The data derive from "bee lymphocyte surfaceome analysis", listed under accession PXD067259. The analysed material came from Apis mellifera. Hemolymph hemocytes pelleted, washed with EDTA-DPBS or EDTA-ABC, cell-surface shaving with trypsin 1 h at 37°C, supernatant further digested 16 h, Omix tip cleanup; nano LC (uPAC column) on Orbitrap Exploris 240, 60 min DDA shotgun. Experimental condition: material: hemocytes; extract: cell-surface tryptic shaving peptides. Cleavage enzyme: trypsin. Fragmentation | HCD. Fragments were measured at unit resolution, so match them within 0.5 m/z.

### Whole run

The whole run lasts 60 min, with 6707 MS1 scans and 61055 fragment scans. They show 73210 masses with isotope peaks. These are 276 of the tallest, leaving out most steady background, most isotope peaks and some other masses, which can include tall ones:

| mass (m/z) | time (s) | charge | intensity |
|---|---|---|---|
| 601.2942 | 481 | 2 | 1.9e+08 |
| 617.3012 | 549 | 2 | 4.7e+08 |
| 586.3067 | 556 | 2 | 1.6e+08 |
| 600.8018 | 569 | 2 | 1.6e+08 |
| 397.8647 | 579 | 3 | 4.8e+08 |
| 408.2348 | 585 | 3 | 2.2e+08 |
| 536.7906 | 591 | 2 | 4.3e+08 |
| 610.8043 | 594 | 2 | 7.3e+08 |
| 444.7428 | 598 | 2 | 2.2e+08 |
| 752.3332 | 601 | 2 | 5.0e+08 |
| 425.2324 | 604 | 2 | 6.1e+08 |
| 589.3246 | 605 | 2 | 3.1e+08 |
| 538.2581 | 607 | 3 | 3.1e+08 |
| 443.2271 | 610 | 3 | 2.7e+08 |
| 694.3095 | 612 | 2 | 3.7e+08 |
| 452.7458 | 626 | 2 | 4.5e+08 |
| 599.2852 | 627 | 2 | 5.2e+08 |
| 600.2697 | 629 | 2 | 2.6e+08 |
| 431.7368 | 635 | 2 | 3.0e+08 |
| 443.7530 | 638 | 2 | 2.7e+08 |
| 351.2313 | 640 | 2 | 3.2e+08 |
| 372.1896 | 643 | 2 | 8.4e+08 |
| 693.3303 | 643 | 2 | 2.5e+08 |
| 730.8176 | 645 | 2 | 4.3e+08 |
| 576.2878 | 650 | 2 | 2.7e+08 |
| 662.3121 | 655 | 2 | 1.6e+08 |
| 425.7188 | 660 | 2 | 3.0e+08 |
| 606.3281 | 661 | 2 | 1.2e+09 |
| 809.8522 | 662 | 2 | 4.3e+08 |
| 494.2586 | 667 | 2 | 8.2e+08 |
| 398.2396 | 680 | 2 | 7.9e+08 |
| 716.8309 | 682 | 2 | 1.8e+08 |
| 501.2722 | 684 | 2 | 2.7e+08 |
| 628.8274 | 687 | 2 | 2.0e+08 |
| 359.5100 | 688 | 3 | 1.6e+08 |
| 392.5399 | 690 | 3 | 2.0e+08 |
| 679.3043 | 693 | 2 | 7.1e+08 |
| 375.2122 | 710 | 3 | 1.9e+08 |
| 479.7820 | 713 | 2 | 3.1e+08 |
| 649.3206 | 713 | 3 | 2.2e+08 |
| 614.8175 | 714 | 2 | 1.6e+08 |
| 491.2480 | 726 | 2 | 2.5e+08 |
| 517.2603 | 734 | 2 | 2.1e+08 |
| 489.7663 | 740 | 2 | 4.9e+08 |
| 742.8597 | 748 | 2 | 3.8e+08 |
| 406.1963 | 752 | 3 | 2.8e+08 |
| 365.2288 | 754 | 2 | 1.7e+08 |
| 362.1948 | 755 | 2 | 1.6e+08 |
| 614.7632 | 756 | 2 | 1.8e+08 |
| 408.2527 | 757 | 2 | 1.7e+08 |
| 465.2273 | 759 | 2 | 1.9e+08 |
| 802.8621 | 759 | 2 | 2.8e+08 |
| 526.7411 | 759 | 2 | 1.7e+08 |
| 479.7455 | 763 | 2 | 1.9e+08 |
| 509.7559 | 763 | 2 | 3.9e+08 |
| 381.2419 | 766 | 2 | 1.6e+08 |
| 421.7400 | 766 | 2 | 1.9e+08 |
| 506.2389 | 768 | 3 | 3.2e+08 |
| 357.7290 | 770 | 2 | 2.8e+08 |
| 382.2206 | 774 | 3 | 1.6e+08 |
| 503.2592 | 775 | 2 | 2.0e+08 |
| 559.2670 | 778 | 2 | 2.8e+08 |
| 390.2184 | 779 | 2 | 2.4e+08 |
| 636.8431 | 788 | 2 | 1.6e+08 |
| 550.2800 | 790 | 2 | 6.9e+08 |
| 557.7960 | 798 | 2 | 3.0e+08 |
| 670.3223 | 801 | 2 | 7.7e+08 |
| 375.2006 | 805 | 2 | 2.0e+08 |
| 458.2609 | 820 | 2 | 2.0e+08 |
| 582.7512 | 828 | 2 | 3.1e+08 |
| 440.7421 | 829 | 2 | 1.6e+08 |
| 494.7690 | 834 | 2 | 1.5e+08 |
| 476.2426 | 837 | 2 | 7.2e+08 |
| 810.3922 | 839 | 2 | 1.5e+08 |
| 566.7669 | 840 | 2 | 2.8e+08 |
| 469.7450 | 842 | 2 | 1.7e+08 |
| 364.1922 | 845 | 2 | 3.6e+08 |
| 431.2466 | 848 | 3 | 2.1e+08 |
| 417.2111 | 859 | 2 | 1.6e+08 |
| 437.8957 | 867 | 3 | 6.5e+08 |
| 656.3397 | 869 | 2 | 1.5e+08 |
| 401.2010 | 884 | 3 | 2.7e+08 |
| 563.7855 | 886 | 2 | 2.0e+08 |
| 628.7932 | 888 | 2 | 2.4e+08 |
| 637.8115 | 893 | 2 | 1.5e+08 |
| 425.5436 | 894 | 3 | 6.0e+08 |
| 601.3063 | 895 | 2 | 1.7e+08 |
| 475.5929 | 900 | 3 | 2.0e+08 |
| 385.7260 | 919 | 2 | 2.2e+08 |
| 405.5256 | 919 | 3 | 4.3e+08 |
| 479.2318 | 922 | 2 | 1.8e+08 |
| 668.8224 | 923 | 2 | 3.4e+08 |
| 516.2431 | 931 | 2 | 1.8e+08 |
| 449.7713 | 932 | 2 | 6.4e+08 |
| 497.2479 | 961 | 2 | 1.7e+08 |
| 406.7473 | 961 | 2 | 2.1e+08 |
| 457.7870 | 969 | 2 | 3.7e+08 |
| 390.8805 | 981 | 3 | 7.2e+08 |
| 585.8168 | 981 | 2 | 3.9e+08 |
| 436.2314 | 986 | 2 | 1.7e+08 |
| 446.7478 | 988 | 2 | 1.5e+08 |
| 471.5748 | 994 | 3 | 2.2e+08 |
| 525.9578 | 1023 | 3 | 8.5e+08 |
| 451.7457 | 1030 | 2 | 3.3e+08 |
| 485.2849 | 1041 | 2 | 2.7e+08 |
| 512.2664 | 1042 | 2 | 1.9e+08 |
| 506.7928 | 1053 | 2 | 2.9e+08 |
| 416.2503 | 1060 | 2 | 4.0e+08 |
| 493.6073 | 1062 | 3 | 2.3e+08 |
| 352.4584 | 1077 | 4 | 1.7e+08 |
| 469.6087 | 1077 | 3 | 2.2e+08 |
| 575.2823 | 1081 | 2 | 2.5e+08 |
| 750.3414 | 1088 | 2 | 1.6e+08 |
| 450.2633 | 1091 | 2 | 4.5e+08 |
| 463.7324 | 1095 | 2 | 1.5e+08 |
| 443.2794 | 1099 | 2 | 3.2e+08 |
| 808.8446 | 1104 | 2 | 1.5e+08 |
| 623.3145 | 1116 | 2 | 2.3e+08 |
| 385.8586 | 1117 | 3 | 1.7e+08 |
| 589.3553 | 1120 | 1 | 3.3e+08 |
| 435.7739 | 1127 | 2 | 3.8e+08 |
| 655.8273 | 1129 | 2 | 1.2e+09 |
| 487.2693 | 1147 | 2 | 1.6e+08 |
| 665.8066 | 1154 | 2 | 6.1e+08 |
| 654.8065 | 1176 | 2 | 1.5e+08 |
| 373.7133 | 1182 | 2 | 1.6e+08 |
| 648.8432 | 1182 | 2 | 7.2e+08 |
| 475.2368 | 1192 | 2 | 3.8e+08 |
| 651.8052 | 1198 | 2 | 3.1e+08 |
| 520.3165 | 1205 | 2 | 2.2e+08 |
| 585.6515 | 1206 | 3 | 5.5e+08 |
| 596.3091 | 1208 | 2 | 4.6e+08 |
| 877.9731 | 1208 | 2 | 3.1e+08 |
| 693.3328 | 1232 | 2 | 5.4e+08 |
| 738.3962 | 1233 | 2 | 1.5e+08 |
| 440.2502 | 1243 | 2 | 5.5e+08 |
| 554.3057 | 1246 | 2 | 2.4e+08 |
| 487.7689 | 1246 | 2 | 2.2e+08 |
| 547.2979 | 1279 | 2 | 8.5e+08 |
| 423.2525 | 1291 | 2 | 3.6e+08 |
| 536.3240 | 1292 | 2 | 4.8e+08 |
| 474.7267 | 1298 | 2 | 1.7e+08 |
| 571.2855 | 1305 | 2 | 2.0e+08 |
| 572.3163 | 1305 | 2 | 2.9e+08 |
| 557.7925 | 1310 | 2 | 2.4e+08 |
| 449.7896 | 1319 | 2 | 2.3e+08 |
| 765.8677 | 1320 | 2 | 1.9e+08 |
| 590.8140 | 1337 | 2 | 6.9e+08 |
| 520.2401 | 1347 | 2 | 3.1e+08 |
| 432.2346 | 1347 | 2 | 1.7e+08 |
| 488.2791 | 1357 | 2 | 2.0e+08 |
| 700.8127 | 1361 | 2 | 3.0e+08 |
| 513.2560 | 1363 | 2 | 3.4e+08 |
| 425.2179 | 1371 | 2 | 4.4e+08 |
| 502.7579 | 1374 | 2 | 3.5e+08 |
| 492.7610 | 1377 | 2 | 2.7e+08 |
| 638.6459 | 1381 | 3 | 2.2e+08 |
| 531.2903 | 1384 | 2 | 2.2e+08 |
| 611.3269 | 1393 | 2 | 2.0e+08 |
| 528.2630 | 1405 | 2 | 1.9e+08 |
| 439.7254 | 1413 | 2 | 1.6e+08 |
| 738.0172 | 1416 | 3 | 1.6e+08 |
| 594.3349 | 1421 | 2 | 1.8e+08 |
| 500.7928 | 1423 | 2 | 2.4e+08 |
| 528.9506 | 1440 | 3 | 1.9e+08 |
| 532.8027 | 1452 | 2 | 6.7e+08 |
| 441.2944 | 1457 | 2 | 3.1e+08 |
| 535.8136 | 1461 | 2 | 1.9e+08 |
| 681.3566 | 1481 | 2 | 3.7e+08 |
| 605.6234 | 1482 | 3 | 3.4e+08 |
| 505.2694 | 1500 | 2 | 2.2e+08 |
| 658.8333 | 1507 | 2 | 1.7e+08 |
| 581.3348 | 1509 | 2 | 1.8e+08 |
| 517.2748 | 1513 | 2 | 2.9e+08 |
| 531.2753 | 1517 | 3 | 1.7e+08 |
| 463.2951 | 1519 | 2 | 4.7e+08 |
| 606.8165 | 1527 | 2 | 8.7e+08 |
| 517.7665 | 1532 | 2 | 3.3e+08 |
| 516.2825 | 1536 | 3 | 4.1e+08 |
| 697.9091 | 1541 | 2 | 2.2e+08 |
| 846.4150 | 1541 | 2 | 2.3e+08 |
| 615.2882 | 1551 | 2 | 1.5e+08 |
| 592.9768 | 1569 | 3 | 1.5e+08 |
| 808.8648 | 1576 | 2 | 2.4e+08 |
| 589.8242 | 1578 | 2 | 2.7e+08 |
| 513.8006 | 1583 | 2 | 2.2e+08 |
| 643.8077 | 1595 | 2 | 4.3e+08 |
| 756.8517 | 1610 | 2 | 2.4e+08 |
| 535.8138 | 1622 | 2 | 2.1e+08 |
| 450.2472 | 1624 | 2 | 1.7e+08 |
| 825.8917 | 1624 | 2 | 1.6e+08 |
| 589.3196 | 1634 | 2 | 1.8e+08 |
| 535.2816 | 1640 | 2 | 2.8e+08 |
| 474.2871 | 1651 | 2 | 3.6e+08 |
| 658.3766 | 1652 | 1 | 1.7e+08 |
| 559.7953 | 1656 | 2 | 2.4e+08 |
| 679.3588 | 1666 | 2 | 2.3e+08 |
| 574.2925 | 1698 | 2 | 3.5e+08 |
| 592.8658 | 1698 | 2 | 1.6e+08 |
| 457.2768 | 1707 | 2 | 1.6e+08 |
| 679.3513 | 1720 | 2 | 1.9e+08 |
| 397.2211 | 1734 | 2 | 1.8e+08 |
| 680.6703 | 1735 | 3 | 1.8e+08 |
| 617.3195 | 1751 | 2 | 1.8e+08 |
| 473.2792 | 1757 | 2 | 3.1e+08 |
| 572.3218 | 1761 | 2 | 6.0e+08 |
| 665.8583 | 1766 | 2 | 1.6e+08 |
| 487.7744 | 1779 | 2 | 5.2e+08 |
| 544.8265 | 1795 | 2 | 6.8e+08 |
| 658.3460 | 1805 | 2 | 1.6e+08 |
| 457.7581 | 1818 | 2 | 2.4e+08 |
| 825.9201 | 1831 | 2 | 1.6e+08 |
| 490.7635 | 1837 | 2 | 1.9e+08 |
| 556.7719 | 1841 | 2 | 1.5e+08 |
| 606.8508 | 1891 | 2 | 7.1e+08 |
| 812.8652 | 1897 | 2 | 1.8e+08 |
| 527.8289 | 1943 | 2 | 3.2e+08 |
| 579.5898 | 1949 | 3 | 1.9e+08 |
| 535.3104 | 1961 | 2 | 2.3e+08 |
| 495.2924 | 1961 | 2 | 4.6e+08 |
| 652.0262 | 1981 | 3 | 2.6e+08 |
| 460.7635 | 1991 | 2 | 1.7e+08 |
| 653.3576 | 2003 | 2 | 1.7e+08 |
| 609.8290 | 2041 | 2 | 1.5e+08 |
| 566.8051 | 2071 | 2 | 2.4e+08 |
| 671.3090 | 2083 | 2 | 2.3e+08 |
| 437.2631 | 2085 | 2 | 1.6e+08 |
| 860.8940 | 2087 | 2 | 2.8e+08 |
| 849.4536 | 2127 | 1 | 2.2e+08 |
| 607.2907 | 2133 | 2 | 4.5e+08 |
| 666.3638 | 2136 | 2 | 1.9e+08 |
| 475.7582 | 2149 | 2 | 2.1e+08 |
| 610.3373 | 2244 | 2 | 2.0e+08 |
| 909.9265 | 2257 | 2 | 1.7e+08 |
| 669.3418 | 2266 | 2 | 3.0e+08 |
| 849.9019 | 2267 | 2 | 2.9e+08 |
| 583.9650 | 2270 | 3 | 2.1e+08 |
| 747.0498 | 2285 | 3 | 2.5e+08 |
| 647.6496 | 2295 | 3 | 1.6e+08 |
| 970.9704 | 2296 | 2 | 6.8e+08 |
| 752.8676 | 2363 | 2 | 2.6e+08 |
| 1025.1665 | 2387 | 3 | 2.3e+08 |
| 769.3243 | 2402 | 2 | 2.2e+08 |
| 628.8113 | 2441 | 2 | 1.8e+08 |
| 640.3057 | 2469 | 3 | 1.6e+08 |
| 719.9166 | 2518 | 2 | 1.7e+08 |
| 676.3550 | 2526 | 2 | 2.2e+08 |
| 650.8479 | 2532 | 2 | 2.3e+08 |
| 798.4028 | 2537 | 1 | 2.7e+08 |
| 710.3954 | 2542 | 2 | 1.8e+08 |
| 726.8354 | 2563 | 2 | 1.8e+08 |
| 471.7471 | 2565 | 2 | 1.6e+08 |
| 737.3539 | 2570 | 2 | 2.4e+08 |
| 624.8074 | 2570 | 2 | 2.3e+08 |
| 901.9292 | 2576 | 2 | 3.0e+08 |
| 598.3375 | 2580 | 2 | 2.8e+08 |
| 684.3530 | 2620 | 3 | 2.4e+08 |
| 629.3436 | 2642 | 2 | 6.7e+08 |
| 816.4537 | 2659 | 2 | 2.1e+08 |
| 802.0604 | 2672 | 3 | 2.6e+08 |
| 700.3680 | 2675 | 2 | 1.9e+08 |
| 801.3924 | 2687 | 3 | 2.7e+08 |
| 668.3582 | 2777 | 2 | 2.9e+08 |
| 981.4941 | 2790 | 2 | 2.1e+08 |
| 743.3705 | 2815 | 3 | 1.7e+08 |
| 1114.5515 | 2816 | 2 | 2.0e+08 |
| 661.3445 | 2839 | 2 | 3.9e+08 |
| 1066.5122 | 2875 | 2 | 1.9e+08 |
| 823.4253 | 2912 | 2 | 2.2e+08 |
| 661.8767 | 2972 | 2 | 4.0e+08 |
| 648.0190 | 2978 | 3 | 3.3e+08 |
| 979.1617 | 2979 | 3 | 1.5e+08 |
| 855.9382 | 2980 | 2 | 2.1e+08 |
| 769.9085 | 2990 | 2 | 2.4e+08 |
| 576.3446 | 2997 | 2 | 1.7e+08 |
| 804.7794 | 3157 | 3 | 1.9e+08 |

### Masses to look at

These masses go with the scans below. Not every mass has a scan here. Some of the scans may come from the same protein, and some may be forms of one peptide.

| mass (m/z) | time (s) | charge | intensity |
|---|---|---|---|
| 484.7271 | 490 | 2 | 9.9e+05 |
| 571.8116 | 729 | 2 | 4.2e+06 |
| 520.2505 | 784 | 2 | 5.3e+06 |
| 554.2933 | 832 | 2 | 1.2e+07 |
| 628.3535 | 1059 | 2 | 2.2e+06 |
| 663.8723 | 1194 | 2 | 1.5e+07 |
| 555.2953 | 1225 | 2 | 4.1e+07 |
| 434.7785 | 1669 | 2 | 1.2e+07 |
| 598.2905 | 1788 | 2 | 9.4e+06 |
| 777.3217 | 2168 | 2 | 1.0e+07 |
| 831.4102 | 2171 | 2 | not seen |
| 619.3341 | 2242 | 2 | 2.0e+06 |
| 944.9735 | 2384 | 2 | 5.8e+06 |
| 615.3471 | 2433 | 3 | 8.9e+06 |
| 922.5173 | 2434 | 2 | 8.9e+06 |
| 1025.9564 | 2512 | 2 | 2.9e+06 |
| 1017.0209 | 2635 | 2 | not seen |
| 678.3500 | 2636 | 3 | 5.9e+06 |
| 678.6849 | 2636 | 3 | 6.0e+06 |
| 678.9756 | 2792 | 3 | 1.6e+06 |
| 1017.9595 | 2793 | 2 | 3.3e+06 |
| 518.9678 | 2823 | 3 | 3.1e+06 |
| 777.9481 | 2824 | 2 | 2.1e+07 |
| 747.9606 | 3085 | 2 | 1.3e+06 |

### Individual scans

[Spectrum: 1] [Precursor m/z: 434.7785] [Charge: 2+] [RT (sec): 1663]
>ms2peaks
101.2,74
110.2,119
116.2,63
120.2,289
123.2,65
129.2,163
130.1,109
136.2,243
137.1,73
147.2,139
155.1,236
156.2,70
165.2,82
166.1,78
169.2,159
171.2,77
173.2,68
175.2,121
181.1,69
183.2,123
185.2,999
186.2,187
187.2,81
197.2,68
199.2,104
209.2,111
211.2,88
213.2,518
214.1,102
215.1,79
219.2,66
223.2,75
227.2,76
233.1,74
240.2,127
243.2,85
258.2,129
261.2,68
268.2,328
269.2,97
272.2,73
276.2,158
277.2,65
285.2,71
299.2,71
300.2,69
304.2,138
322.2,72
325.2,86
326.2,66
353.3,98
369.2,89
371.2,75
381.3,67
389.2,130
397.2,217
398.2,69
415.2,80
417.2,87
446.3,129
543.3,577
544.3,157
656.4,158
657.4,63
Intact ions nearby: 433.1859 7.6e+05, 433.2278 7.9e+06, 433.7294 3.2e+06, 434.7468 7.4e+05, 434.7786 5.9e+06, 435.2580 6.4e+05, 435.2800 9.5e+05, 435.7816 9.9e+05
Assigned peaks: 147.2 [y1+ +K]; 276.2 [y2+ +E]; 389.2 [y3+ +L]; 446.3 [y4+ +G]; 543.3 [y5+ +P]; 272.2 [y5++]; 656.4 [y6+ +L]; 213.2 [b2+ +VL]; 326.2 [b3+ +L]; 129.2 [y1-H2O+]; 258.2 [y2-H2O+]; 371.2 [y3-H2O+]; 185.2 [a2+]; 544.3 [y5+ isotope]; 657.4 [y6+ isotope]
Best match: VLLPGLEK (99%)

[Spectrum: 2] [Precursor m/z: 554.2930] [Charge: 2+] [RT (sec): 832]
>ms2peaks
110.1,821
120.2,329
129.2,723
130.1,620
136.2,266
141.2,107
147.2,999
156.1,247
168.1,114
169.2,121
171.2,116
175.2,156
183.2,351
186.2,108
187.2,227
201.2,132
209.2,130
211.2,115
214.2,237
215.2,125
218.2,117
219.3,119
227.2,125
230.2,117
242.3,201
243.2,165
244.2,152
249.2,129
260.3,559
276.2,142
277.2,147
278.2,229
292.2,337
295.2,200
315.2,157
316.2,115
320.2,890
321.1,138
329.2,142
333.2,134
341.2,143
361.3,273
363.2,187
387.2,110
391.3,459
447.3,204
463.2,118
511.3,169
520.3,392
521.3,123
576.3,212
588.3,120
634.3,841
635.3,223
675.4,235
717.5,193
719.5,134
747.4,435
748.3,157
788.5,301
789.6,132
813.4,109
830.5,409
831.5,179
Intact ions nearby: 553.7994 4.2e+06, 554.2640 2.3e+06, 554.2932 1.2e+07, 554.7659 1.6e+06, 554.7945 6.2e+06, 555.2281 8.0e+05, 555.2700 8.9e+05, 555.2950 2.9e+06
Assigned peaks: 147.2 [y1+ +K]; 260.3 [y2+ +L]; 361.3 [y3+ +T]; 588.3 [y5+ +NI]; 717.5 [y6+ +E]; 788.5 [y7+ +A]; 183.2 [b2+ +(-17.03)-QA]; 320.2 [b3+ +H]; 391.3 [b4+ +A]; 520.3 [b5+ +E]; 634.3 [b6+ +N]; 747.4 [b7+ +I]; 129.2 [y1-H2O+]; 242.3 [y2-H2O+]; 830.5 [b8-H2O+]; 292.2 [a3+]; 363.2 [a4+]; 110.1 [immonium H]; 521.3 [b5+ isotope]; 635.3 [b6+ isotope]; 748.3 [b7+ isotope]; 789.6 [y7+ isotope]
Best match: (-17.03)-QAHAENITLK (99%)

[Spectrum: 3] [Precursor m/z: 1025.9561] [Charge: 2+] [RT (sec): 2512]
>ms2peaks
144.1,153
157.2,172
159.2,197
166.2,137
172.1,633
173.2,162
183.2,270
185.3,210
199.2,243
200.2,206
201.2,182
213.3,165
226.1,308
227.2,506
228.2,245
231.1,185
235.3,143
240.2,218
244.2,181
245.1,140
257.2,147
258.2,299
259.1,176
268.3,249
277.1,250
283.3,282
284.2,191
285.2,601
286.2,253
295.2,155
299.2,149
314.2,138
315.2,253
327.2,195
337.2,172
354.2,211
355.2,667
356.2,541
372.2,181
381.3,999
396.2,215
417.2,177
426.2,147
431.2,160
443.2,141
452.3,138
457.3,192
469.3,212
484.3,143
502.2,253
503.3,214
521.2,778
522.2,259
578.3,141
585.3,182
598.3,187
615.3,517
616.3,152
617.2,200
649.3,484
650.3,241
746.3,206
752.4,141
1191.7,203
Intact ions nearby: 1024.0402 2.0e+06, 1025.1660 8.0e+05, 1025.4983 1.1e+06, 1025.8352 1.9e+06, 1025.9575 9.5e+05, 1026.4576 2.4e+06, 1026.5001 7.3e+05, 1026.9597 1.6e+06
Assigned peaks: 166.2 [y1+ +M(+15.99)]; 295.2 [y2+ +E]; 521.2 [y4+ +PE]; 649.3 [y5+ +K]; 172.1 [b2+ +NG]; 285.2 [b3+ +I]; 372.2 [b4+ +S]; 469.3 [b5+ +P]; 598.3 [b6+ +E]; 277.1 [y2-H2O+]; 268.3 [b3-NH3+]; 354.2 [b4-H2O+]; 355.2 [b4-NH3+]; 452.3 [b5-NH3+]; 144.1 [a2+]; 257.2 [a3+]; 159.2 [immonium W]; 522.2 [y4+ isotope]; 650.3 [y5+ isotope]
Best match: NGISPEQFDEWVKPEEM(+15.99) (99%)

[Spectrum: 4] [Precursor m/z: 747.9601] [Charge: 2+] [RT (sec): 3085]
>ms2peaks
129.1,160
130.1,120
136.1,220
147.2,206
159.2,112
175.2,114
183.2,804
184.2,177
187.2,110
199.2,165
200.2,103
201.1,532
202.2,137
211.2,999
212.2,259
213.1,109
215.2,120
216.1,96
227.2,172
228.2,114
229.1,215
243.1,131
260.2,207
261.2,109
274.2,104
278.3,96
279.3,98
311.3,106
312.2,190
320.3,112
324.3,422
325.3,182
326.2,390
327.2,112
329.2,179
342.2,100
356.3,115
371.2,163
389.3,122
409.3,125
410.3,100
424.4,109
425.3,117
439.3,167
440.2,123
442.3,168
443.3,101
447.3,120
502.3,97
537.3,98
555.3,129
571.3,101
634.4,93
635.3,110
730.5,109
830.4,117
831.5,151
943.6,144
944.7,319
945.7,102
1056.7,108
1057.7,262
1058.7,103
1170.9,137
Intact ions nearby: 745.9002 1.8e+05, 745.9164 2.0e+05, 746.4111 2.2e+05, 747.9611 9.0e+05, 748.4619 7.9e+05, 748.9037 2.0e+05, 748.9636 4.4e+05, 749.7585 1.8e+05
Assigned peaks: 147.2 [y1+ +K]; 260.2 [y2+ +L]; 389.3 [y3+ +E]; 502.3 [y4+ +L]; 830.4 [y7+ +NTL]; 943.6 [y8+ +I]; 1056.7 [y9+ +I]; 229.1 [b2+ +DL]; 326.2 [b3+ +P]; 439.3 [b4+ +L]; 129.1 [y1-H2O+]; 371.2 [y3-H2O+]; 211.2 [b2-H2O+]; 201.1 [a2+]
Best match: DLPLIINTLLELK (99%)

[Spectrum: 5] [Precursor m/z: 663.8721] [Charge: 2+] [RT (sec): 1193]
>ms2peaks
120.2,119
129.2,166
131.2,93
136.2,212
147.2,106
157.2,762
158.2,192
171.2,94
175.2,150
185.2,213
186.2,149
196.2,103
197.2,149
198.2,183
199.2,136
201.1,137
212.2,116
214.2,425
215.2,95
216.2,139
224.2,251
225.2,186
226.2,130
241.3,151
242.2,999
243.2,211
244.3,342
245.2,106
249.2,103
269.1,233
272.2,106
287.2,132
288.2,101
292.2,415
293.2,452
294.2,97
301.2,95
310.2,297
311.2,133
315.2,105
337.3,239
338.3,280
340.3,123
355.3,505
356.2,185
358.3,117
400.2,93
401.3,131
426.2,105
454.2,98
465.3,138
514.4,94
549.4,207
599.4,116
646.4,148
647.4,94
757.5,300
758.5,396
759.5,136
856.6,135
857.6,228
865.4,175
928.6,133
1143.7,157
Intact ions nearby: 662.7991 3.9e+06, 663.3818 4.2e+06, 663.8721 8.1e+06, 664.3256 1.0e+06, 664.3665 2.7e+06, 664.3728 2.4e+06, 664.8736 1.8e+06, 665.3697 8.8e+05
Assigned peaks: 147.2 [y1+ +K]; 244.3 [y2+ +P]; 315.2 [y3+ +A]; 599.4 [y6+ +GLN]; 757.5 [y8+ +GT]; 856.6 [y9+ +V]; 185.2 [b2+ +AL]; 242.2 [b3+ +G]; 400.2 [b5+ +GT]; 129.2 [y1-H2O+]; 224.2 [b3-H2O+]; 157.2 [a2+]; 214.2 [a3+]
Best match: ALGGTAVGTGLNAPK (99%)

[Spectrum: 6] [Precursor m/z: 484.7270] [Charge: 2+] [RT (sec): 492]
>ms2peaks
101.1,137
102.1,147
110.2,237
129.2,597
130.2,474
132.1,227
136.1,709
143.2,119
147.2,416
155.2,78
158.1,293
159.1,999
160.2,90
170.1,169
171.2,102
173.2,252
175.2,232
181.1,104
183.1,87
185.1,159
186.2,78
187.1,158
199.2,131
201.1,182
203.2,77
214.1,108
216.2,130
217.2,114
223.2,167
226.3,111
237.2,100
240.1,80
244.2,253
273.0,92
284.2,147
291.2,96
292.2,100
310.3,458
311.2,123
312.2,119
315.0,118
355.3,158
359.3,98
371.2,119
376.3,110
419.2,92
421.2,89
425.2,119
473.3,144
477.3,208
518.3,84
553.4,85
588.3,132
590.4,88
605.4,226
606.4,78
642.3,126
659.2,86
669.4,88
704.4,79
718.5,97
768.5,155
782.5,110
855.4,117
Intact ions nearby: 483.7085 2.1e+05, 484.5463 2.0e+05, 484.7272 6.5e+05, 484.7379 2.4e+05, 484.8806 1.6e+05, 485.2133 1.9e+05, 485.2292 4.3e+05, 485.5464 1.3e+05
Assigned peaks: 147.2 [y1+ +K]; 310.3 [y2+ +Y]; 425.2 [y3+ +D]; 553.4 [y4+ +K]; 782.5 [y6+ +ND]; 659.2 [b5+]; 129.2 [y1-H2O+]; 292.2 [y2-H2O+]; 284.2 [b2-NH3+]; 642.3 [b5-NH3+]; 273.0 [a2+]; 136.1 [immonium Y]
Best match: WNDKDYK (98%)

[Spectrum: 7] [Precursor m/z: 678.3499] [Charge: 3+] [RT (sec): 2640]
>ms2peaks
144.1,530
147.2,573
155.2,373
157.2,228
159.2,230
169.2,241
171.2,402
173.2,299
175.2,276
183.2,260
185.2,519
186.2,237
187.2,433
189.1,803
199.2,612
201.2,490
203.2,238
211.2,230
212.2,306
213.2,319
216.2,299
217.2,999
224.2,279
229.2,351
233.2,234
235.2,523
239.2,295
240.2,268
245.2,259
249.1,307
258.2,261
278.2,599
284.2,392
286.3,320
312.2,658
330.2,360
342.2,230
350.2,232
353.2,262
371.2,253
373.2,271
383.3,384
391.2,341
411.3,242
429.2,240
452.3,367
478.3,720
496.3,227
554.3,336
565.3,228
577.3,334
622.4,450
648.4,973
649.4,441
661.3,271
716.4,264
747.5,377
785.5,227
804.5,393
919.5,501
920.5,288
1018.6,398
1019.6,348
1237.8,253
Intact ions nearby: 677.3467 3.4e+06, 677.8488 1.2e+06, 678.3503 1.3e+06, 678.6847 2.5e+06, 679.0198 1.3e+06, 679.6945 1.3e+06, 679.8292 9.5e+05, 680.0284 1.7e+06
Assigned peaks: 147.2 [y1+ +K]; 278.2 [y2+ +M]; 391.2 [y3+ +L]; 478.3 [y4+ +S]; 577.3 [y5+ +V]; 648.4 [y6+ +A]; 747.5 [y7+ +V]; 1237.8 [y12+]; 217.2 [b2+ +DT]; 330.2 [b3+ +I]; 429.2 [b4+ +V]; 373.2 [y3-H2O+]; 312.2 [b3-H2O+]; 411.3 [b4-H2O+]; 189.1 [a2+]; 649.4 [y6+ isotope]
Best match: DTIVETHGAFNTVAVSLMK (99%)

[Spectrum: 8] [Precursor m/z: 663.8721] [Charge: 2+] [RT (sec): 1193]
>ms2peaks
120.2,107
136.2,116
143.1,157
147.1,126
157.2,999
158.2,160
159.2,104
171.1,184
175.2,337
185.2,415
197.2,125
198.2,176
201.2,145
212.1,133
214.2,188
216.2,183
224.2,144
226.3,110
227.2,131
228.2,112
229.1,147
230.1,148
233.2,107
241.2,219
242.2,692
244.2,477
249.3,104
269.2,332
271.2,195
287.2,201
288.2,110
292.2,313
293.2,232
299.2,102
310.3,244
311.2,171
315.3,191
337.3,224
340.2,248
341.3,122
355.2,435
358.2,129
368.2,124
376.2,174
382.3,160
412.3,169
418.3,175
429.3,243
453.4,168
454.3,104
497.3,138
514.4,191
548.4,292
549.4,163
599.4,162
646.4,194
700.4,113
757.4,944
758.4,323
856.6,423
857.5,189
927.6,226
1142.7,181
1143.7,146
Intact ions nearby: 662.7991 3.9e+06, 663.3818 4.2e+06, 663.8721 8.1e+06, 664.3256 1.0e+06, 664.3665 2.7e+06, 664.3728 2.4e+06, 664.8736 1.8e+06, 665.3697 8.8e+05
Same precursor as scan 5 and at about the same time. Recurring here: that scan's b2+, b3+, y1+, y2+, y3+, y6+, y8+ and y9+.
Assigned peaks: 147.1 [y1+ +K]; 244.2 [y2+ +P]; 315.3 [y3+ +A]; 429.3 [y4+ +N]; 599.4 [y6+ +GL]; 700.4 [y7+ +T]; 757.4 [y8+ +G]; 856.6 [y9+ +V]; 927.6 [y10+ +A]; 1142.7 [y13+ +GGT]; 185.2 [b2+ +AL]; 242.2 [b3+ +G]; 299.2 [b4+ +G]; 226.3 [y2-H2O+]; 227.2 [y2-NH3+]; 412.3 [y4-NH3+]; 224.2 [b3-H2O+]; 382.3 [b5-H2O+]; 453.4 [b6-H2O+]; 157.2 [a2+]; 214.2 [a3+]; 271.2 [a4+]; 758.4 [y8+ isotope]; 857.5 [y9+ isotope]; 1143.7 [y13+ isotope]
Best match: ALGGTAVGTGLNAPK (99%)

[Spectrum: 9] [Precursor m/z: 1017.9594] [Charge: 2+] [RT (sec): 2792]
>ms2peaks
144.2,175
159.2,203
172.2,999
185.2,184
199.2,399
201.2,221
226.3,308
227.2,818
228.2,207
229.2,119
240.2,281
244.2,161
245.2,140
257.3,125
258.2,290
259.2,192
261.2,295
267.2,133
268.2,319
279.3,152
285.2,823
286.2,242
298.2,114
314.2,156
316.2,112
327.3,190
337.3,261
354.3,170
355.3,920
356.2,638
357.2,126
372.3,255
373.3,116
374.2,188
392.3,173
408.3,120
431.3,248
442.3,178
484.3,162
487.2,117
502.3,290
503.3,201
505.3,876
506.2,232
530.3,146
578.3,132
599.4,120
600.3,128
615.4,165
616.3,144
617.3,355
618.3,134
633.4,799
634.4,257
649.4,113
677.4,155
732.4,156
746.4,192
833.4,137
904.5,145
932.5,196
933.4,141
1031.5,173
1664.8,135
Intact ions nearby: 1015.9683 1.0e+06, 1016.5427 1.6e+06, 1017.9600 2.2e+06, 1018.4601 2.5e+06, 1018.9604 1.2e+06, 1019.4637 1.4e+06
Relative to scan 3, the neutral mass is about 15.99 Da lighter. Shared peaks include that scan's b2+, b3+ and b4+. Shifted by that mass: scan 3's y2+ to 279.3, y4+ to 505.3, y5+ to 633.4.
Assigned peaks: 279.3 [y2+ +EM]; 408.3 [y3+ +E]; 505.3 [y4+ +P]; 633.4 [y5+ +K]; 732.4 [y6+ +V]; 932.5 [y15++]; 172.2 [b2+ +NG]; 285.2 [b3+ +I]; 372.3 [b4+ +S]; 261.2 [y2-H2O+]; 487.2 [y4-H2O+]; 615.4 [y5-H2O+]; 267.2 [b3-H2O+]; 268.2 [b3-NH3+]; 354.3 [b4-H2O+]; 355.3 [b4-NH3+]; 144.2 [a2+]; 257.3 [a3+]; 159.2 [immonium W]; 506.2 [y4+ isotope]; 634.4 [y5+ isotope]
Best match: NGISPEQFDEWVKPEEM (99%)

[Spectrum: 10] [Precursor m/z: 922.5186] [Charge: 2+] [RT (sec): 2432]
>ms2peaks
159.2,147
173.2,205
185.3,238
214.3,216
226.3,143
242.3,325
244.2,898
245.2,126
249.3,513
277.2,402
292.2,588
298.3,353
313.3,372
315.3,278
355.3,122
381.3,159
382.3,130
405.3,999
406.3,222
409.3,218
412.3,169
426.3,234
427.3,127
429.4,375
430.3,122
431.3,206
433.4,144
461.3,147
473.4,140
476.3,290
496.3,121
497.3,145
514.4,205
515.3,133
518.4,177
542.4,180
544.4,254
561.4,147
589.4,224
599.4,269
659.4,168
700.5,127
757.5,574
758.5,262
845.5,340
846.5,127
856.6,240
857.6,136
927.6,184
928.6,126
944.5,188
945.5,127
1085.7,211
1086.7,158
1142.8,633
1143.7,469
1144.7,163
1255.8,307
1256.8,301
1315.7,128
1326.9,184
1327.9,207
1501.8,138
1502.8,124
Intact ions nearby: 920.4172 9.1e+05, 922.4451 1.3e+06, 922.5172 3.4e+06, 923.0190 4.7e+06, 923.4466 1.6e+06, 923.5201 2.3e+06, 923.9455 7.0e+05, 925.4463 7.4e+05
Relative to scan 5, the neutral mass is about 517.29 Da heavier. Recurring here: that scan's y2+, y3+, y6+, y8+ and y9+.
Assigned peaks: 244.2 [y2+ +PK]; 315.3 [y3+ +A]; 429.4 [y4+ +N]; 542.4 [y5+ +L]; 599.4 [y6+ +G]; 700.5 [y7+ +T]; 757.5 [y8+ +G]; 856.6 [y9+ +V]; 927.6 [y10+ +A]; 1085.7 [y12+ +GT]; 1142.8 [y13+ +G]; 1255.8 [y14+ +L]; 1326.9 [y15+ +A]; 277.2 [b2+ +LY]; 405.3 [b3+ +Q]; 518.4 [b4+ +L]; 589.4 [b5+ +A]; 226.3 [y2-H2O+]; 412.3 [y4-NH3+]; 249.3 [a2+]; 561.4 [a5+]; 406.3 [b3+ isotope]; 430.3 [y4+ isotope]; 758.5 [y8+ isotope]; 857.6 [y9+ isotope]; 928.6 [y10+ isotope]; 1086.7 [y12+ isotope]; 1143.7 [y13+ isotope]; 1256.8 [y14+ isotope]
Best match: LYQLALGGTAVGTGLNAPK (99%)

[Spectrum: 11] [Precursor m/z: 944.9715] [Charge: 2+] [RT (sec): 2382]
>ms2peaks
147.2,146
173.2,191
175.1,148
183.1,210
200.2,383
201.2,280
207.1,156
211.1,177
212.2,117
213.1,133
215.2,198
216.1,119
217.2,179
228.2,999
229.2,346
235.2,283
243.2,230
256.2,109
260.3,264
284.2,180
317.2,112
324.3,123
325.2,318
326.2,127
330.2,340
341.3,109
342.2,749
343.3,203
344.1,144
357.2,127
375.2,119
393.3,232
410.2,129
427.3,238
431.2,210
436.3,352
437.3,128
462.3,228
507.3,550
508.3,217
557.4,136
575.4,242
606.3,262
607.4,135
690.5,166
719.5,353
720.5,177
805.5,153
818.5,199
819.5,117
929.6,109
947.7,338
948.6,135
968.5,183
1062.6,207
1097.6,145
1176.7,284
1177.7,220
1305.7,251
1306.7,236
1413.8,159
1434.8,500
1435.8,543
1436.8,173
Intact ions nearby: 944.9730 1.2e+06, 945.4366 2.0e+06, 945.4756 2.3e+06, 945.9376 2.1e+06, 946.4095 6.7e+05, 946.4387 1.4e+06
Assigned peaks: 175.1 [y1+ +R]; 436.3 [y4+ +GFG]; 507.3 [y5+ +A]; 606.3 [y6+ +V]; 719.5 [y7+ +L]; 818.5 [y8+ +V]; 947.7 [y9+ +E]; 1062.6 [y10+ +D]; 1176.7 [y11+ +N]; 1305.7 [y12+ +E]; 1434.8 [y13+ +E]; 228.2 [b2+ +LN]; 342.2 [b3+ +N]; 215.2 [y2-NH3+]; 929.6 [y9-H2O+]; 211.1 [b2-NH3+]; 324.3 [b3-H2O+]; 325.2 [b3-NH3+]; 1435.8 [b13-H2O+]; 200.2 [a2+]; 427.3 [a4+]; 508.3 [y5+ isotope]; 607.4 [y6+ isotope]; 720.5 [y7+ isotope]; 819.5 [y8+ isotope]; 948.6 [y9+ isotope]; 1177.7 [y11+ isotope]; 1306.7 [y12+ isotope]; 1436.8 [b13-H2O+ isotope]
Best match: LNNIEENDEVLVAGFGR (99%)

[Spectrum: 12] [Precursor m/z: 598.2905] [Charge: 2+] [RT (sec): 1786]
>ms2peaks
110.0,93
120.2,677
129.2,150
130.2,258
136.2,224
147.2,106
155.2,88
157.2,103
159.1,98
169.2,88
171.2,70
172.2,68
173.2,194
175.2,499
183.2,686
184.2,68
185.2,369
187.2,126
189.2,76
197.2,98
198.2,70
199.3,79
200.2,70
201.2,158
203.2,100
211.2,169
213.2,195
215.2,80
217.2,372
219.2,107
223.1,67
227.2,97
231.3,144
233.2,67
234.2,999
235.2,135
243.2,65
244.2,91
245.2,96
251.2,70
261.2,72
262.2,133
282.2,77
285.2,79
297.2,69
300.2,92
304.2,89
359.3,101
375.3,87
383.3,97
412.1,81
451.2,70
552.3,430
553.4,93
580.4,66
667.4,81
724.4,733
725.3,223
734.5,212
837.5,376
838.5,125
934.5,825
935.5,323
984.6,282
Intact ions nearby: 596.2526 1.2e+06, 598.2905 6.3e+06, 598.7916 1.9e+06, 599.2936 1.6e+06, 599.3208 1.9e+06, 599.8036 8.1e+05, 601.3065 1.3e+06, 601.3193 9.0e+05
Assigned peaks: 175.2 [y1+ +R]; 304.2 [y2+ +E]; 451.2 [y3+ +F]; 552.3 [y4+ +T]; 667.4 [y5+ +D]; 724.4 [y6+ +G]; 837.5 [y7+ +I]; 934.5 [y8+ +P]; 262.2 [b2+ +NF]; 359.3 [b3+ +P]; 157.2 [y1-H2O+]; 244.2 [b2-H2O+]; 245.2 [b2-NH3+]; 234.2 [a2+]; 120.2 [immonium F]; 553.4 [y4+ isotope]; 725.3 [y6+ isotope]; 838.5 [y7+ isotope]; 935.5 [y8+ isotope]
Best match: NFPIGDTFER (99%)

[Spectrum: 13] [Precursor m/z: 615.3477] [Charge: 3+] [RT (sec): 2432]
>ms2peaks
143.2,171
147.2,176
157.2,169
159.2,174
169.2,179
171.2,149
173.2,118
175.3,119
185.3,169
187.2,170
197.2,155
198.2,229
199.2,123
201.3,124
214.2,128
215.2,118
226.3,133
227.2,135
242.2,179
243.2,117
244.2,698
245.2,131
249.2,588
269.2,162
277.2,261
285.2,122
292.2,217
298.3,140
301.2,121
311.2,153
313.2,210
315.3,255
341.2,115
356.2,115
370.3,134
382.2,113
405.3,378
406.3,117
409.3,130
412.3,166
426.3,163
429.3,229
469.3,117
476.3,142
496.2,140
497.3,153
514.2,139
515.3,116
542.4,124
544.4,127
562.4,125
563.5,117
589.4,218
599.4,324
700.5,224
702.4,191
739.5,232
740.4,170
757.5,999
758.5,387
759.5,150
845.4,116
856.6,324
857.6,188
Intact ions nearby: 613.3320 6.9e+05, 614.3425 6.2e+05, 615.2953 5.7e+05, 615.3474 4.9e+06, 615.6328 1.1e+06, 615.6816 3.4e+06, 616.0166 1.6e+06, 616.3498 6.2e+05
The same neutral mass as scan 10, in a different charge state and at about the same time. The peaks in common include scan 10's y2+, y3+, y4+, y5+, y6+, y7+, y8+ and y9+.
Assigned peaks: 147.2 [y1+ +K]; 244.2 [y2+ +P]; 315.3 [y3+ +A]; 429.3 [y4+ +N]; 542.4 [y5+ +L]; 599.4 [y6+ +G]; 700.5 [y7+ +T]; 757.5 [y8+ +G]; 856.6 [y9+ +V]; 277.2 [b2+ +LY]; 405.3 [b3+ +Q]; 589.4 [b5+ +LA]; 702.4 [b6+ +L]; 544.4 [b11++]; 227.2 [y2-NH3+]; 298.3 [y3-NH3+]; 412.3 [y4-NH3+]; 739.5 [y8-H2O+]; 249.2 [a2+]; 406.3 [b3+ isotope]; 758.5 [y8+ isotope]; 857.6 [y9+ isotope]
Best match: LYQLALGGTAVGTGLNAPK (99%)

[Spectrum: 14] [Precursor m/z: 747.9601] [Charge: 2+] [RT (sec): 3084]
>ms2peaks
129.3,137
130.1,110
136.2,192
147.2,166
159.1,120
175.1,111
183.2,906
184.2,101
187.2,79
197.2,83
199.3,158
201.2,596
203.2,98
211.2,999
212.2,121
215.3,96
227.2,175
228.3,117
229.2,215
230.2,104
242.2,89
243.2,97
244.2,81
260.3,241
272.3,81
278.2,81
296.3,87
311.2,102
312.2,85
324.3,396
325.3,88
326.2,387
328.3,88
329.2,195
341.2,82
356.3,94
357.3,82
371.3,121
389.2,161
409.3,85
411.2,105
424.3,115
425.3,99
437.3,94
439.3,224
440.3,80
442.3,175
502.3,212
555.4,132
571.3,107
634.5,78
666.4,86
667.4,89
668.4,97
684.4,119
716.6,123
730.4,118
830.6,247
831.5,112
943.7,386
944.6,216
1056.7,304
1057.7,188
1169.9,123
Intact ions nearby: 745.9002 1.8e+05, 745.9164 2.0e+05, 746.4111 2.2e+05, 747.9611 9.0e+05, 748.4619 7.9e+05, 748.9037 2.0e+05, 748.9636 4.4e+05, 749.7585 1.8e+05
The same precursor as scan 4 and at about the same time. The peaks in common include that scan's b4+, y1+, y2+, y3+, y4+, y7+, y8+ and y9+.
Assigned peaks: 147.2 [y1+ +K]; 260.3 [y2+ +L]; 389.2 [y3+ +E]; 502.3 [y4+ +L]; 716.6 [y6+ +TL]; 830.6 [y7+ +N]; 943.7 [y8+ +I]; 1056.7 [y9+ +I]; 1169.9 [y10+ +L]; 229.2 [b2+ +DL]; 326.2 [b3+ +P]; 439.3 [b4+ +L]; 129.3 [y1-H2O+]; 242.2 [y2-H2O+]; 243.2 [y2-NH3+]; 371.3 [y3-H2O+]; 211.2 [b2-H2O+]; 201.2 [a2+]; 411.2 [a4+]; 440.3 [b4+ isotope]; 831.5 [y7+ isotope]; 944.6 [y8+ isotope]; 1057.7 [y9+ isotope]
Best match: DLPLIINTLLELK (99%)

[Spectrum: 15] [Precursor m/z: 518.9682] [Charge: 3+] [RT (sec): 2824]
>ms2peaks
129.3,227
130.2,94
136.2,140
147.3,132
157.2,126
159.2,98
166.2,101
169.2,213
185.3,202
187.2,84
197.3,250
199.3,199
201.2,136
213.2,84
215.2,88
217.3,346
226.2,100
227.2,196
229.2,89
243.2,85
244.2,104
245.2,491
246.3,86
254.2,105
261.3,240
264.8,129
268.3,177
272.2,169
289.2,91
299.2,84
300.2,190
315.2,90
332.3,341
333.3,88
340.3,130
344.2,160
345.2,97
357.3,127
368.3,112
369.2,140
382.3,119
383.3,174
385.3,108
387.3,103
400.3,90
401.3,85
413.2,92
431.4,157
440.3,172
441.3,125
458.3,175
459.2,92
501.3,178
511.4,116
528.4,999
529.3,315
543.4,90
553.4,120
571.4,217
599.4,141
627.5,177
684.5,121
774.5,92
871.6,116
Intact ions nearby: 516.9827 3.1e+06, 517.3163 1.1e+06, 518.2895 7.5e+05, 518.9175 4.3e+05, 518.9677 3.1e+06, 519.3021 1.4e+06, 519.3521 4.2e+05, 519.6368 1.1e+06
Assigned peaks: 147.3 [y1+ +K]; 261.3 [y2+ +N]; 332.3 [y3+ +A]; 431.4 [y4+ +V]; 528.4 [y5+ +P]; 627.5 [y6+ +V]; 774.5 [y7+ +F]; 871.6 [y8+ +P]; 185.3 [b2+ +IA]; 300.2 [b3+ +D]; 571.4 [b6+ +ITG]; 684.5 [b7+ +L]; 243.2 [y2-H2O+]; 244.2 [y2-NH3+]; 315.2 [y3-NH3+]; 511.4 [y5-NH3+]; 553.4 [b6-H2O+]; 157.2 [a2+]; 272.2 [a3+]; 385.3 [a4+]; 543.4 [a6+]; 413.2 [b4+ or y4-H2O+]; 529.3 [y5+ isotope]
Best match: IADITGLPFVPVANK (99%)

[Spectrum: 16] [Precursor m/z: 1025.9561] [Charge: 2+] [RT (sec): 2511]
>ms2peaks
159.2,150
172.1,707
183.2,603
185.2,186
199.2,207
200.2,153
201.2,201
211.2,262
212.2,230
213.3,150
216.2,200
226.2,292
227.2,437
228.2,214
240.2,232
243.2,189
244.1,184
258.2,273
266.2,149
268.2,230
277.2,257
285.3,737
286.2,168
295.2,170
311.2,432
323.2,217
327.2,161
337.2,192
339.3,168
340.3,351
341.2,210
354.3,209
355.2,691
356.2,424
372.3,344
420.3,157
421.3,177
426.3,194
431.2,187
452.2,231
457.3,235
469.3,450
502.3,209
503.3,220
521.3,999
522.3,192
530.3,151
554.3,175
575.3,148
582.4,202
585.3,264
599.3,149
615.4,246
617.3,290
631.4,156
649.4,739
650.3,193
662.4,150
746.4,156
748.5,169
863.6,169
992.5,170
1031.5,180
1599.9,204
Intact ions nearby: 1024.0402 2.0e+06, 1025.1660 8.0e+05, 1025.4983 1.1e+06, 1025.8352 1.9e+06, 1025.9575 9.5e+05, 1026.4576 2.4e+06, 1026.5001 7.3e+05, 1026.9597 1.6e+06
The same precursor as scan 3 and at about the same time. Recurring here: scan 3's b2+, b3+, b4+, b5+, y2+, y4+ and y5+.
Assigned peaks: 295.2 [y2+ +EM(+15.99)]; 521.3 [y4+ +PE]; 649.4 [y5+ +K]; 748.5 [y6+ +V]; 172.1 [b2+ +NG]; 285.3 [b3+ +I]; 372.3 [b4+ +S]; 469.3 [b5+ +P]; 277.2 [y2-H2O+]; 503.3 [y4-H2O+]; 631.4 [y5-H2O+]; 268.2 [b3-NH3+]; 354.3 [b4-H2O+]; 355.2 [b4-NH3+]; 452.2 [b5-NH3+]; 1599.9 [a14+]; 159.2 [immonium W]; 522.3 [y4+ isotope]; 650.3 [y5+ isotope]
Best match: NGISPEQFDEWVKPEEM(+15.99) (99%)

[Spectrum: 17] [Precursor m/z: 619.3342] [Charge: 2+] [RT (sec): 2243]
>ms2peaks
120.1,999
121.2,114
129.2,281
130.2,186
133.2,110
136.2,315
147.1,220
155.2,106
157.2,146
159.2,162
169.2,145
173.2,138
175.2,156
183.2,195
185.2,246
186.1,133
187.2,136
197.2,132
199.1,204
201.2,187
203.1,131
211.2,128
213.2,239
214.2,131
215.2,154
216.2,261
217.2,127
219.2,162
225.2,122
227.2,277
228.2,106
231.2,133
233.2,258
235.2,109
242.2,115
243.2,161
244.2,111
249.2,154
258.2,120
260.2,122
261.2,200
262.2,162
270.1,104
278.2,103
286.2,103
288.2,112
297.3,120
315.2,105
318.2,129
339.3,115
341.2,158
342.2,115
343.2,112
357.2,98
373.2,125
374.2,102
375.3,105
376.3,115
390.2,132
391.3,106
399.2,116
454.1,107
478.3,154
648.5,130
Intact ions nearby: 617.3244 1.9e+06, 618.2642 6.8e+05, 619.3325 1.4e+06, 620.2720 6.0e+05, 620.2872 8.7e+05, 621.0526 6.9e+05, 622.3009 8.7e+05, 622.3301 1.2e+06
Relative to scan 7, the neutral mass is about 795.37 Da lighter. Recurring here: that scan's y1+, y2+, y4+ and y6+.
Assigned peaks: 147.1 [y1+ +K]; 278.2 [y2+ +M]; 478.3 [y4+ +SL]; 648.5 [y6+ +AV]; 129.2 [b2+ +GA]; 390.2 [b4+ +FN]; 260.2 [y2-H2O+]; 258.2 [b3-H2O+]; 373.2 [b4-NH3+ or y3-H2O+]; 120.1 [immonium F]
Best match: GAFNTVAVSLMK (99%)

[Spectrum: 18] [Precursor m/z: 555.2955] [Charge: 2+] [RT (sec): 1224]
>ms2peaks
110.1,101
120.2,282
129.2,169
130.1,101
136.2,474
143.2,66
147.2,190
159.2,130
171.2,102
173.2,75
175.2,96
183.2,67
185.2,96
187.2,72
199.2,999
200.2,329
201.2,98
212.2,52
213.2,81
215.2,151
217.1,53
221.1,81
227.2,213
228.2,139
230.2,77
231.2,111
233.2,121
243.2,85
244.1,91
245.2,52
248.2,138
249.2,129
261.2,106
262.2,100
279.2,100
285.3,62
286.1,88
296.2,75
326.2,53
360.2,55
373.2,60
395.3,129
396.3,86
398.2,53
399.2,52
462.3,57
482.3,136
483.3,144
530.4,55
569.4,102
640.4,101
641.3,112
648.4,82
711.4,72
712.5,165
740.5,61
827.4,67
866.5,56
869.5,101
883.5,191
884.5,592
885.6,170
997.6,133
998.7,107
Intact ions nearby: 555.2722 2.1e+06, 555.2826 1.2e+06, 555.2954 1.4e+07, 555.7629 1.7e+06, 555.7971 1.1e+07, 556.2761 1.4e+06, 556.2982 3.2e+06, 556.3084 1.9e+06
Assigned peaks: 147.2 [y1+ +K]; 248.2 [y2+ +T]; 395.3 [y3+ +F]; 482.3 [y4+ +S]; 640.4 [y6+ +SA]; 711.4 [y7+ +A]; 883.5 [y9+ +GD]; 227.2 [b2+ +LL]; 399.2 [b4+ +GD]; 129.2 [y1-H2O+]; 230.2 [y2-H2O+]; 231.2 [y2-NH3+]; 866.5 [y9-NH3+]; 199.2 [a2+]; 120.2 [immonium F]
Best match: LLGDASASFTK (99%)

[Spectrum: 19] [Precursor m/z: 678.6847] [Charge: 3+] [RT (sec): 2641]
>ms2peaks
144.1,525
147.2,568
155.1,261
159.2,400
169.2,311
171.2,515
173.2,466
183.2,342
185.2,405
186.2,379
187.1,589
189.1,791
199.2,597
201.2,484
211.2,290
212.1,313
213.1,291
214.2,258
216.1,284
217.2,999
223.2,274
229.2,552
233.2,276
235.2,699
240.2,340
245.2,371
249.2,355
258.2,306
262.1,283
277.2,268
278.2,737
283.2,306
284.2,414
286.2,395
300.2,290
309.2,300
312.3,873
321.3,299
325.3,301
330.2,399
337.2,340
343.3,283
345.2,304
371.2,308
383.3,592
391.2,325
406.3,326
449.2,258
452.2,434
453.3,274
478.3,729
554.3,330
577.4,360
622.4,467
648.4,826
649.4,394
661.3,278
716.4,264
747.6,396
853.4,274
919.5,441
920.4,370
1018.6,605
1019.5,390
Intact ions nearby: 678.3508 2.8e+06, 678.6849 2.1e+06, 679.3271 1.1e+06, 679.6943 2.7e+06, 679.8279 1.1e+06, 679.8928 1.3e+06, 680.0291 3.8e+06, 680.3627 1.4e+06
Assigned peaks: 147.2 [y1+ +K]; 278.2 [y2+ +M]; 391.2 [y3+ +L]; 478.3 [y4+ +S]; 577.4 [y5+ +V]; 648.4 [y6+ +A]; 747.6 [y7+ +V]; 217.2 [b2+ +DT]; 330.2 [b3+ +I]; 853.4 [b8+]; 312.3 [b3-H2O+]; 189.1 [a2+]; 649.4 [y6+ isotope]
Best match: DTIVETHGAFNTVAVSLMK selected as M+1 (99%)

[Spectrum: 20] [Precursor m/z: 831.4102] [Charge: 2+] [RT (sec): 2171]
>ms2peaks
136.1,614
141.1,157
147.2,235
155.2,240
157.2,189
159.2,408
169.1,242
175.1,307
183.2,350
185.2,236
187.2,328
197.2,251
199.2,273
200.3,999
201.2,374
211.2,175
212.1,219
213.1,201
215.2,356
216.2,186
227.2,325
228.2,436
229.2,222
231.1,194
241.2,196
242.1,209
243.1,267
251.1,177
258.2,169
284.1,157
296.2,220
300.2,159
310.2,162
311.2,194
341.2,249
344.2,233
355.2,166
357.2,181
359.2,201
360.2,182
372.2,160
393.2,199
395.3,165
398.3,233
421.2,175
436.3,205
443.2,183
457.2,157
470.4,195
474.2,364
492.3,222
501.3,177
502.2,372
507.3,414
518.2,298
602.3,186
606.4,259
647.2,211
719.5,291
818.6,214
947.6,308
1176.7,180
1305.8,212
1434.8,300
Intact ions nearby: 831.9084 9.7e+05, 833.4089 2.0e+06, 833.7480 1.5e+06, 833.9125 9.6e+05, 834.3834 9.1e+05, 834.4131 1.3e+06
Compared with scan 11, the neutral mass is about 227.12 Da lighter. The peaks in common include scan 11's y5+, y6+, y7+, y8+, y9+, y11+, y12+ and y13+.
Assigned peaks: 175.1 [y1+ +R]; 436.3 [y4+ +GFG]; 507.3 [y5+ +A]; 606.4 [y6+ +V]; 719.5 [y7+ +L]; 818.6 [y8+ +V]; 947.6 [y9+ +E]; 474.2 [y9++]; 1176.7 [y11+ +ND]; 1305.8 [y12+ +E]; 1434.8 [y13+ +E]; 228.2 [b2+ +NI]; 357.2 [b3+ +E]; 157.2 [y1-H2O+]; 211.2 [b2-NH3+]; 200.3 [a2+]
Best match: NIEENDEVLVAGFGR (99%)

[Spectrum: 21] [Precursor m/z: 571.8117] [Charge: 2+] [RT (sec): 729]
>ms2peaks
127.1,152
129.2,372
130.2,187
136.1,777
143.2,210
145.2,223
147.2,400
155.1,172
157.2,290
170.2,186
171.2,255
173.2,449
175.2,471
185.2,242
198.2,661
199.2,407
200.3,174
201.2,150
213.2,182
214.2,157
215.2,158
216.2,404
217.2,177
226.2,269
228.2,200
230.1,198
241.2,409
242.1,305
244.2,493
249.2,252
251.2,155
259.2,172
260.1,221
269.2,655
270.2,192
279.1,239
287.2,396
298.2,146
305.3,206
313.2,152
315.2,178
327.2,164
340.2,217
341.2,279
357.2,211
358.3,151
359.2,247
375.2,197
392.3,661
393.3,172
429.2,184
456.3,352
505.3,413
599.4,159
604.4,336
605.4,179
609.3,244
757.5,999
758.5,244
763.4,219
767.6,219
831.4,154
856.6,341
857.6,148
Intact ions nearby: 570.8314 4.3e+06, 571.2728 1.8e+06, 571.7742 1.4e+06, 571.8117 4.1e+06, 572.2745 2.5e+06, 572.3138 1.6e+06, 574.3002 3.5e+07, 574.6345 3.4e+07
Compared with scan 5, this peptide measures about 184.12 Da lighter. Recurring here: scan 5's y1+, y2+, y3+, y6+, y8+ and y9+. Moved by the same mass: scan 5's b5+ to 216.2 (b3+ here).
Assigned peaks: 147.2 [y1+ +K]; 244.2 [y2+ +P]; 315.2 [y3+ +A]; 429.2 [y4+ +N]; 599.4 [y6+ +GL]; 757.5 [y8+ +GT]; 856.6 [y9+ +V]; 216.2 [b3+ +GGT]; 287.2 [b4+ +A]; 129.2 [y1-H2O+]; 226.2 [y2-H2O+]; 298.2 [y3-NH3+]; 198.2 [b3-H2O+]; 269.2 [b4-H2O+]; 259.2 [a4+]; 758.5 [y8+ isotope]; 857.6 [y9+ isotope]
Best match: GGTAVGTGLNAPK (99%)

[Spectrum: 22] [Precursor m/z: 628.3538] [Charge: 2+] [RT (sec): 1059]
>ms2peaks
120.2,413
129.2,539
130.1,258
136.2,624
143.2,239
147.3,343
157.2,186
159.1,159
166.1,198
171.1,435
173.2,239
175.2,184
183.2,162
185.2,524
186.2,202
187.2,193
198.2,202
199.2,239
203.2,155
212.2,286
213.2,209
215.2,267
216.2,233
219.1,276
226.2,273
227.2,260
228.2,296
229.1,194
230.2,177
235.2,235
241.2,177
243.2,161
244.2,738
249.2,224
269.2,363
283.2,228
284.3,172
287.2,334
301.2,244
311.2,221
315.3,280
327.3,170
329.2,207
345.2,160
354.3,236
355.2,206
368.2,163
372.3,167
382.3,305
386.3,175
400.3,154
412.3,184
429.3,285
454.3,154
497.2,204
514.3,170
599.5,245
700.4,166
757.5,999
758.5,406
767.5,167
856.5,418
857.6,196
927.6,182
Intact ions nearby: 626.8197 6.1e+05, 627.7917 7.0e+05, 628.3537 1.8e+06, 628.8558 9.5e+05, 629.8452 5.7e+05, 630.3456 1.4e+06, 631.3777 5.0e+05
Against scan 5, this peptide measures about 71.04 Da lighter. The peaks in common include scan 5's y1+, y2+, y3+, y6+, y8+ and y9+. Moved by the same mass: scan 5's b3+ to 171.1 (b2+ here), b5+ to 329.2 (b4+ here).
Assigned peaks: 147.3 [y1+ +K]; 244.2 [y2+ +P]; 315.3 [y3+ +A]; 429.3 [y4+ +N]; 599.5 [y6+ +GL]; 700.4 [y7+ +T]; 757.5 [y8+ +G]; 856.5 [y9+ +V]; 927.6 [y10+ +A]; 171.1 [b2+ +LG]; 228.2 [b3+ +G]; 329.2 [b4+ +T]; 400.3 [b5+ +A]; 129.2 [y1-H2O+]; 226.2 [y2-H2O+]; 412.3 [y4-NH3+]; 311.2 [b4-H2O+]; 382.3 [b5-H2O+]; 143.2 [a2+]; 301.2 [a4+]; 372.3 [a5+]; 758.5 [y8+ isotope]; 857.6 [y9+ isotope]
Best match: LGGTAVGTGLNAPK (99%)

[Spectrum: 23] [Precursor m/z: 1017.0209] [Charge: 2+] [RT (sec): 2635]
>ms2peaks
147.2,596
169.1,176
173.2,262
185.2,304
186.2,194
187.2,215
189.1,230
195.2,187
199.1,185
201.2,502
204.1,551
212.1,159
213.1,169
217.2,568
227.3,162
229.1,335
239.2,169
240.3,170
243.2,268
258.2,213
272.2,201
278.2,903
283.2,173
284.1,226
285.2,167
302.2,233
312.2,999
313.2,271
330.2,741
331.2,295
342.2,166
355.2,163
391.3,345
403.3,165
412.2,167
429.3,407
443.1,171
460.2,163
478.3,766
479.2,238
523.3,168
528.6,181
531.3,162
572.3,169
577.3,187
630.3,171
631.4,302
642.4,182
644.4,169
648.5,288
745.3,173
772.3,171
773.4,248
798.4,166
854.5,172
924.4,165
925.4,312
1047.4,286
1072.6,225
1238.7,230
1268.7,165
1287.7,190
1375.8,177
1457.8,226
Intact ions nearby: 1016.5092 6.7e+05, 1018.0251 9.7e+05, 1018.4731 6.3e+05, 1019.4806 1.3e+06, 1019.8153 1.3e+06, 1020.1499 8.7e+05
Same neutral mass as scan 7, at another charge and at about the same time. The peaks in common include scan 7's b3+, b4+, y1+, y2+, y3+, y4+, y5+ and y6+.
Assigned peaks: 147.2 [y1+ +K]; 278.2 [y2+ +M]; 391.3 [y3+ +L]; 478.3 [y4+ +S]; 577.3 [y5+ +V]; 648.5 [y6+ +A]; 217.2 [b2+ +DT]; 330.2 [b3+ +I]; 429.3 [b4+ +V]; 924.4 [b9+]; 460.2 [y4-H2O+]; 1457.8 [y14-H2O+]; 199.1 [b2-H2O+]; 312.2 [b3-H2O+]; 642.4 [b6-NH3+]; 1268.7 [b12-H2O+]; 189.1 [a2+]; 302.2 [a3+]; 631.4 [a6+ or y6-NH3+]; 479.2 [y4+ isotope]
Best match: DTIVETHGAFNTVAVSLMK (99%)

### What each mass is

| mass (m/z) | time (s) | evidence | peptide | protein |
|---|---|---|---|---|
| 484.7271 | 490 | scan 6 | WNDKDYK | Small ribosomal subunit protein uS12 (A0A7M7TG08) |
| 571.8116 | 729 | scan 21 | GGTAVGTGLNAPK | fumarate hydratase (A0A7M7MPS0) |
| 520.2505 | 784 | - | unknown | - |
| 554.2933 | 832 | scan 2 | (-17.03)-QAHAENITLK | fumarate hydratase (A0A7M7MPS0) |
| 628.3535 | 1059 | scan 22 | LGGTAVGTGLNAPK | fumarate hydratase (A0A7M7MPS0) |
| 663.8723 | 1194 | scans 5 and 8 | ALGGTAVGTGLNAPK | fumarate hydratase (A0A7M7MPS0) |
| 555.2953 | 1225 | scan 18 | LLGDASASFTK | fumarate hydratase (A0A7M7MPS0) |
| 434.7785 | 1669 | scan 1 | VLLPGLEK | fumarate hydratase (A0A7M7MPS0) |
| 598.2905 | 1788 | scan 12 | NFPIGDTFER | fumarate hydratase (A0A7M7MPS0) |
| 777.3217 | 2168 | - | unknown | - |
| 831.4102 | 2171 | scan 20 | NIEENDEVLVAGFGR | Small ribosomal subunit protein uS12 (A0A7M7TG08) |
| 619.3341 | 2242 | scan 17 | GAFNTVAVSLMK | fumarate hydratase (A0A7M7MPS0) |
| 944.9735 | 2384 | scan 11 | LNNIEENDEVLVAGFGR | Small ribosomal subunit protein uS12 (A0A7M7TG08) |
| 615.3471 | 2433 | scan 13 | LYQLALGGTAVGTGLNAPK | fumarate hydratase (A0A7M7MPS0) |
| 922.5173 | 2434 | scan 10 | LYQLALGGTAVGTGLNAPK | fumarate hydratase (A0A7M7MPS0) |
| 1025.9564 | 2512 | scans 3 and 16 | NGISPEQFDEWVKPEEM(+15.99) | fumarate hydratase (A0A7M7MPS0) |
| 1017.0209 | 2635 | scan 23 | DTIVETHGAFNTVAVSLMK | fumarate hydratase (A0A7M7MPS0) |
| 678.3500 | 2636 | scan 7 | DTIVETHGAFNTVAVSLMK | fumarate hydratase (A0A7M7MPS0) |
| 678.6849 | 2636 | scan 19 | DTIVETHGAFNTVAVSLMK selected as M+1 | fumarate hydratase (A0A7M7MPS0) |
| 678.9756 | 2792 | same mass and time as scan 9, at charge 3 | NGISPEQFDEWVKPEEM | fumarate hydratase (A0A7M7MPS0) |
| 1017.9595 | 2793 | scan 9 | NGISPEQFDEWVKPEEM | fumarate hydratase (A0A7M7MPS0) |
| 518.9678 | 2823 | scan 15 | IADITGLPFVPVANK | fumarate hydratase (A0A7M7MPS0) |
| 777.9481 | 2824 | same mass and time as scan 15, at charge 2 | IADITGLPFVPVANK | fumarate hydratase (A0A7M7MPS0) |
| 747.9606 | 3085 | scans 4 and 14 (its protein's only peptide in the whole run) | DLPLIINTLLELK | Nucleoporin NDC1 isoform X1 (A0A7M7GX99) (rests on one peptide) |

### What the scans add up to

- Scans 1, 2, 3, 5, 7, 8, 9, 10, 12, 13, 15, 16, 17, 18, 19, 21, 22 and 23: 12 peptides of fumarate hydratase (LOC724321, A0A7M7MPS0). These scans cover residues 77-86, 206-213, 269-287, 297-311, 319-337, 422-432, 474-483 and 489-505 of its 509 residues.
- Scans 6, 11 and 20: 3 peptides of Small ribosomal subunit protein uS12 (552272, A0A7M7TG08). These scans cover residues 22-28 and 91-107 of its 143 residues.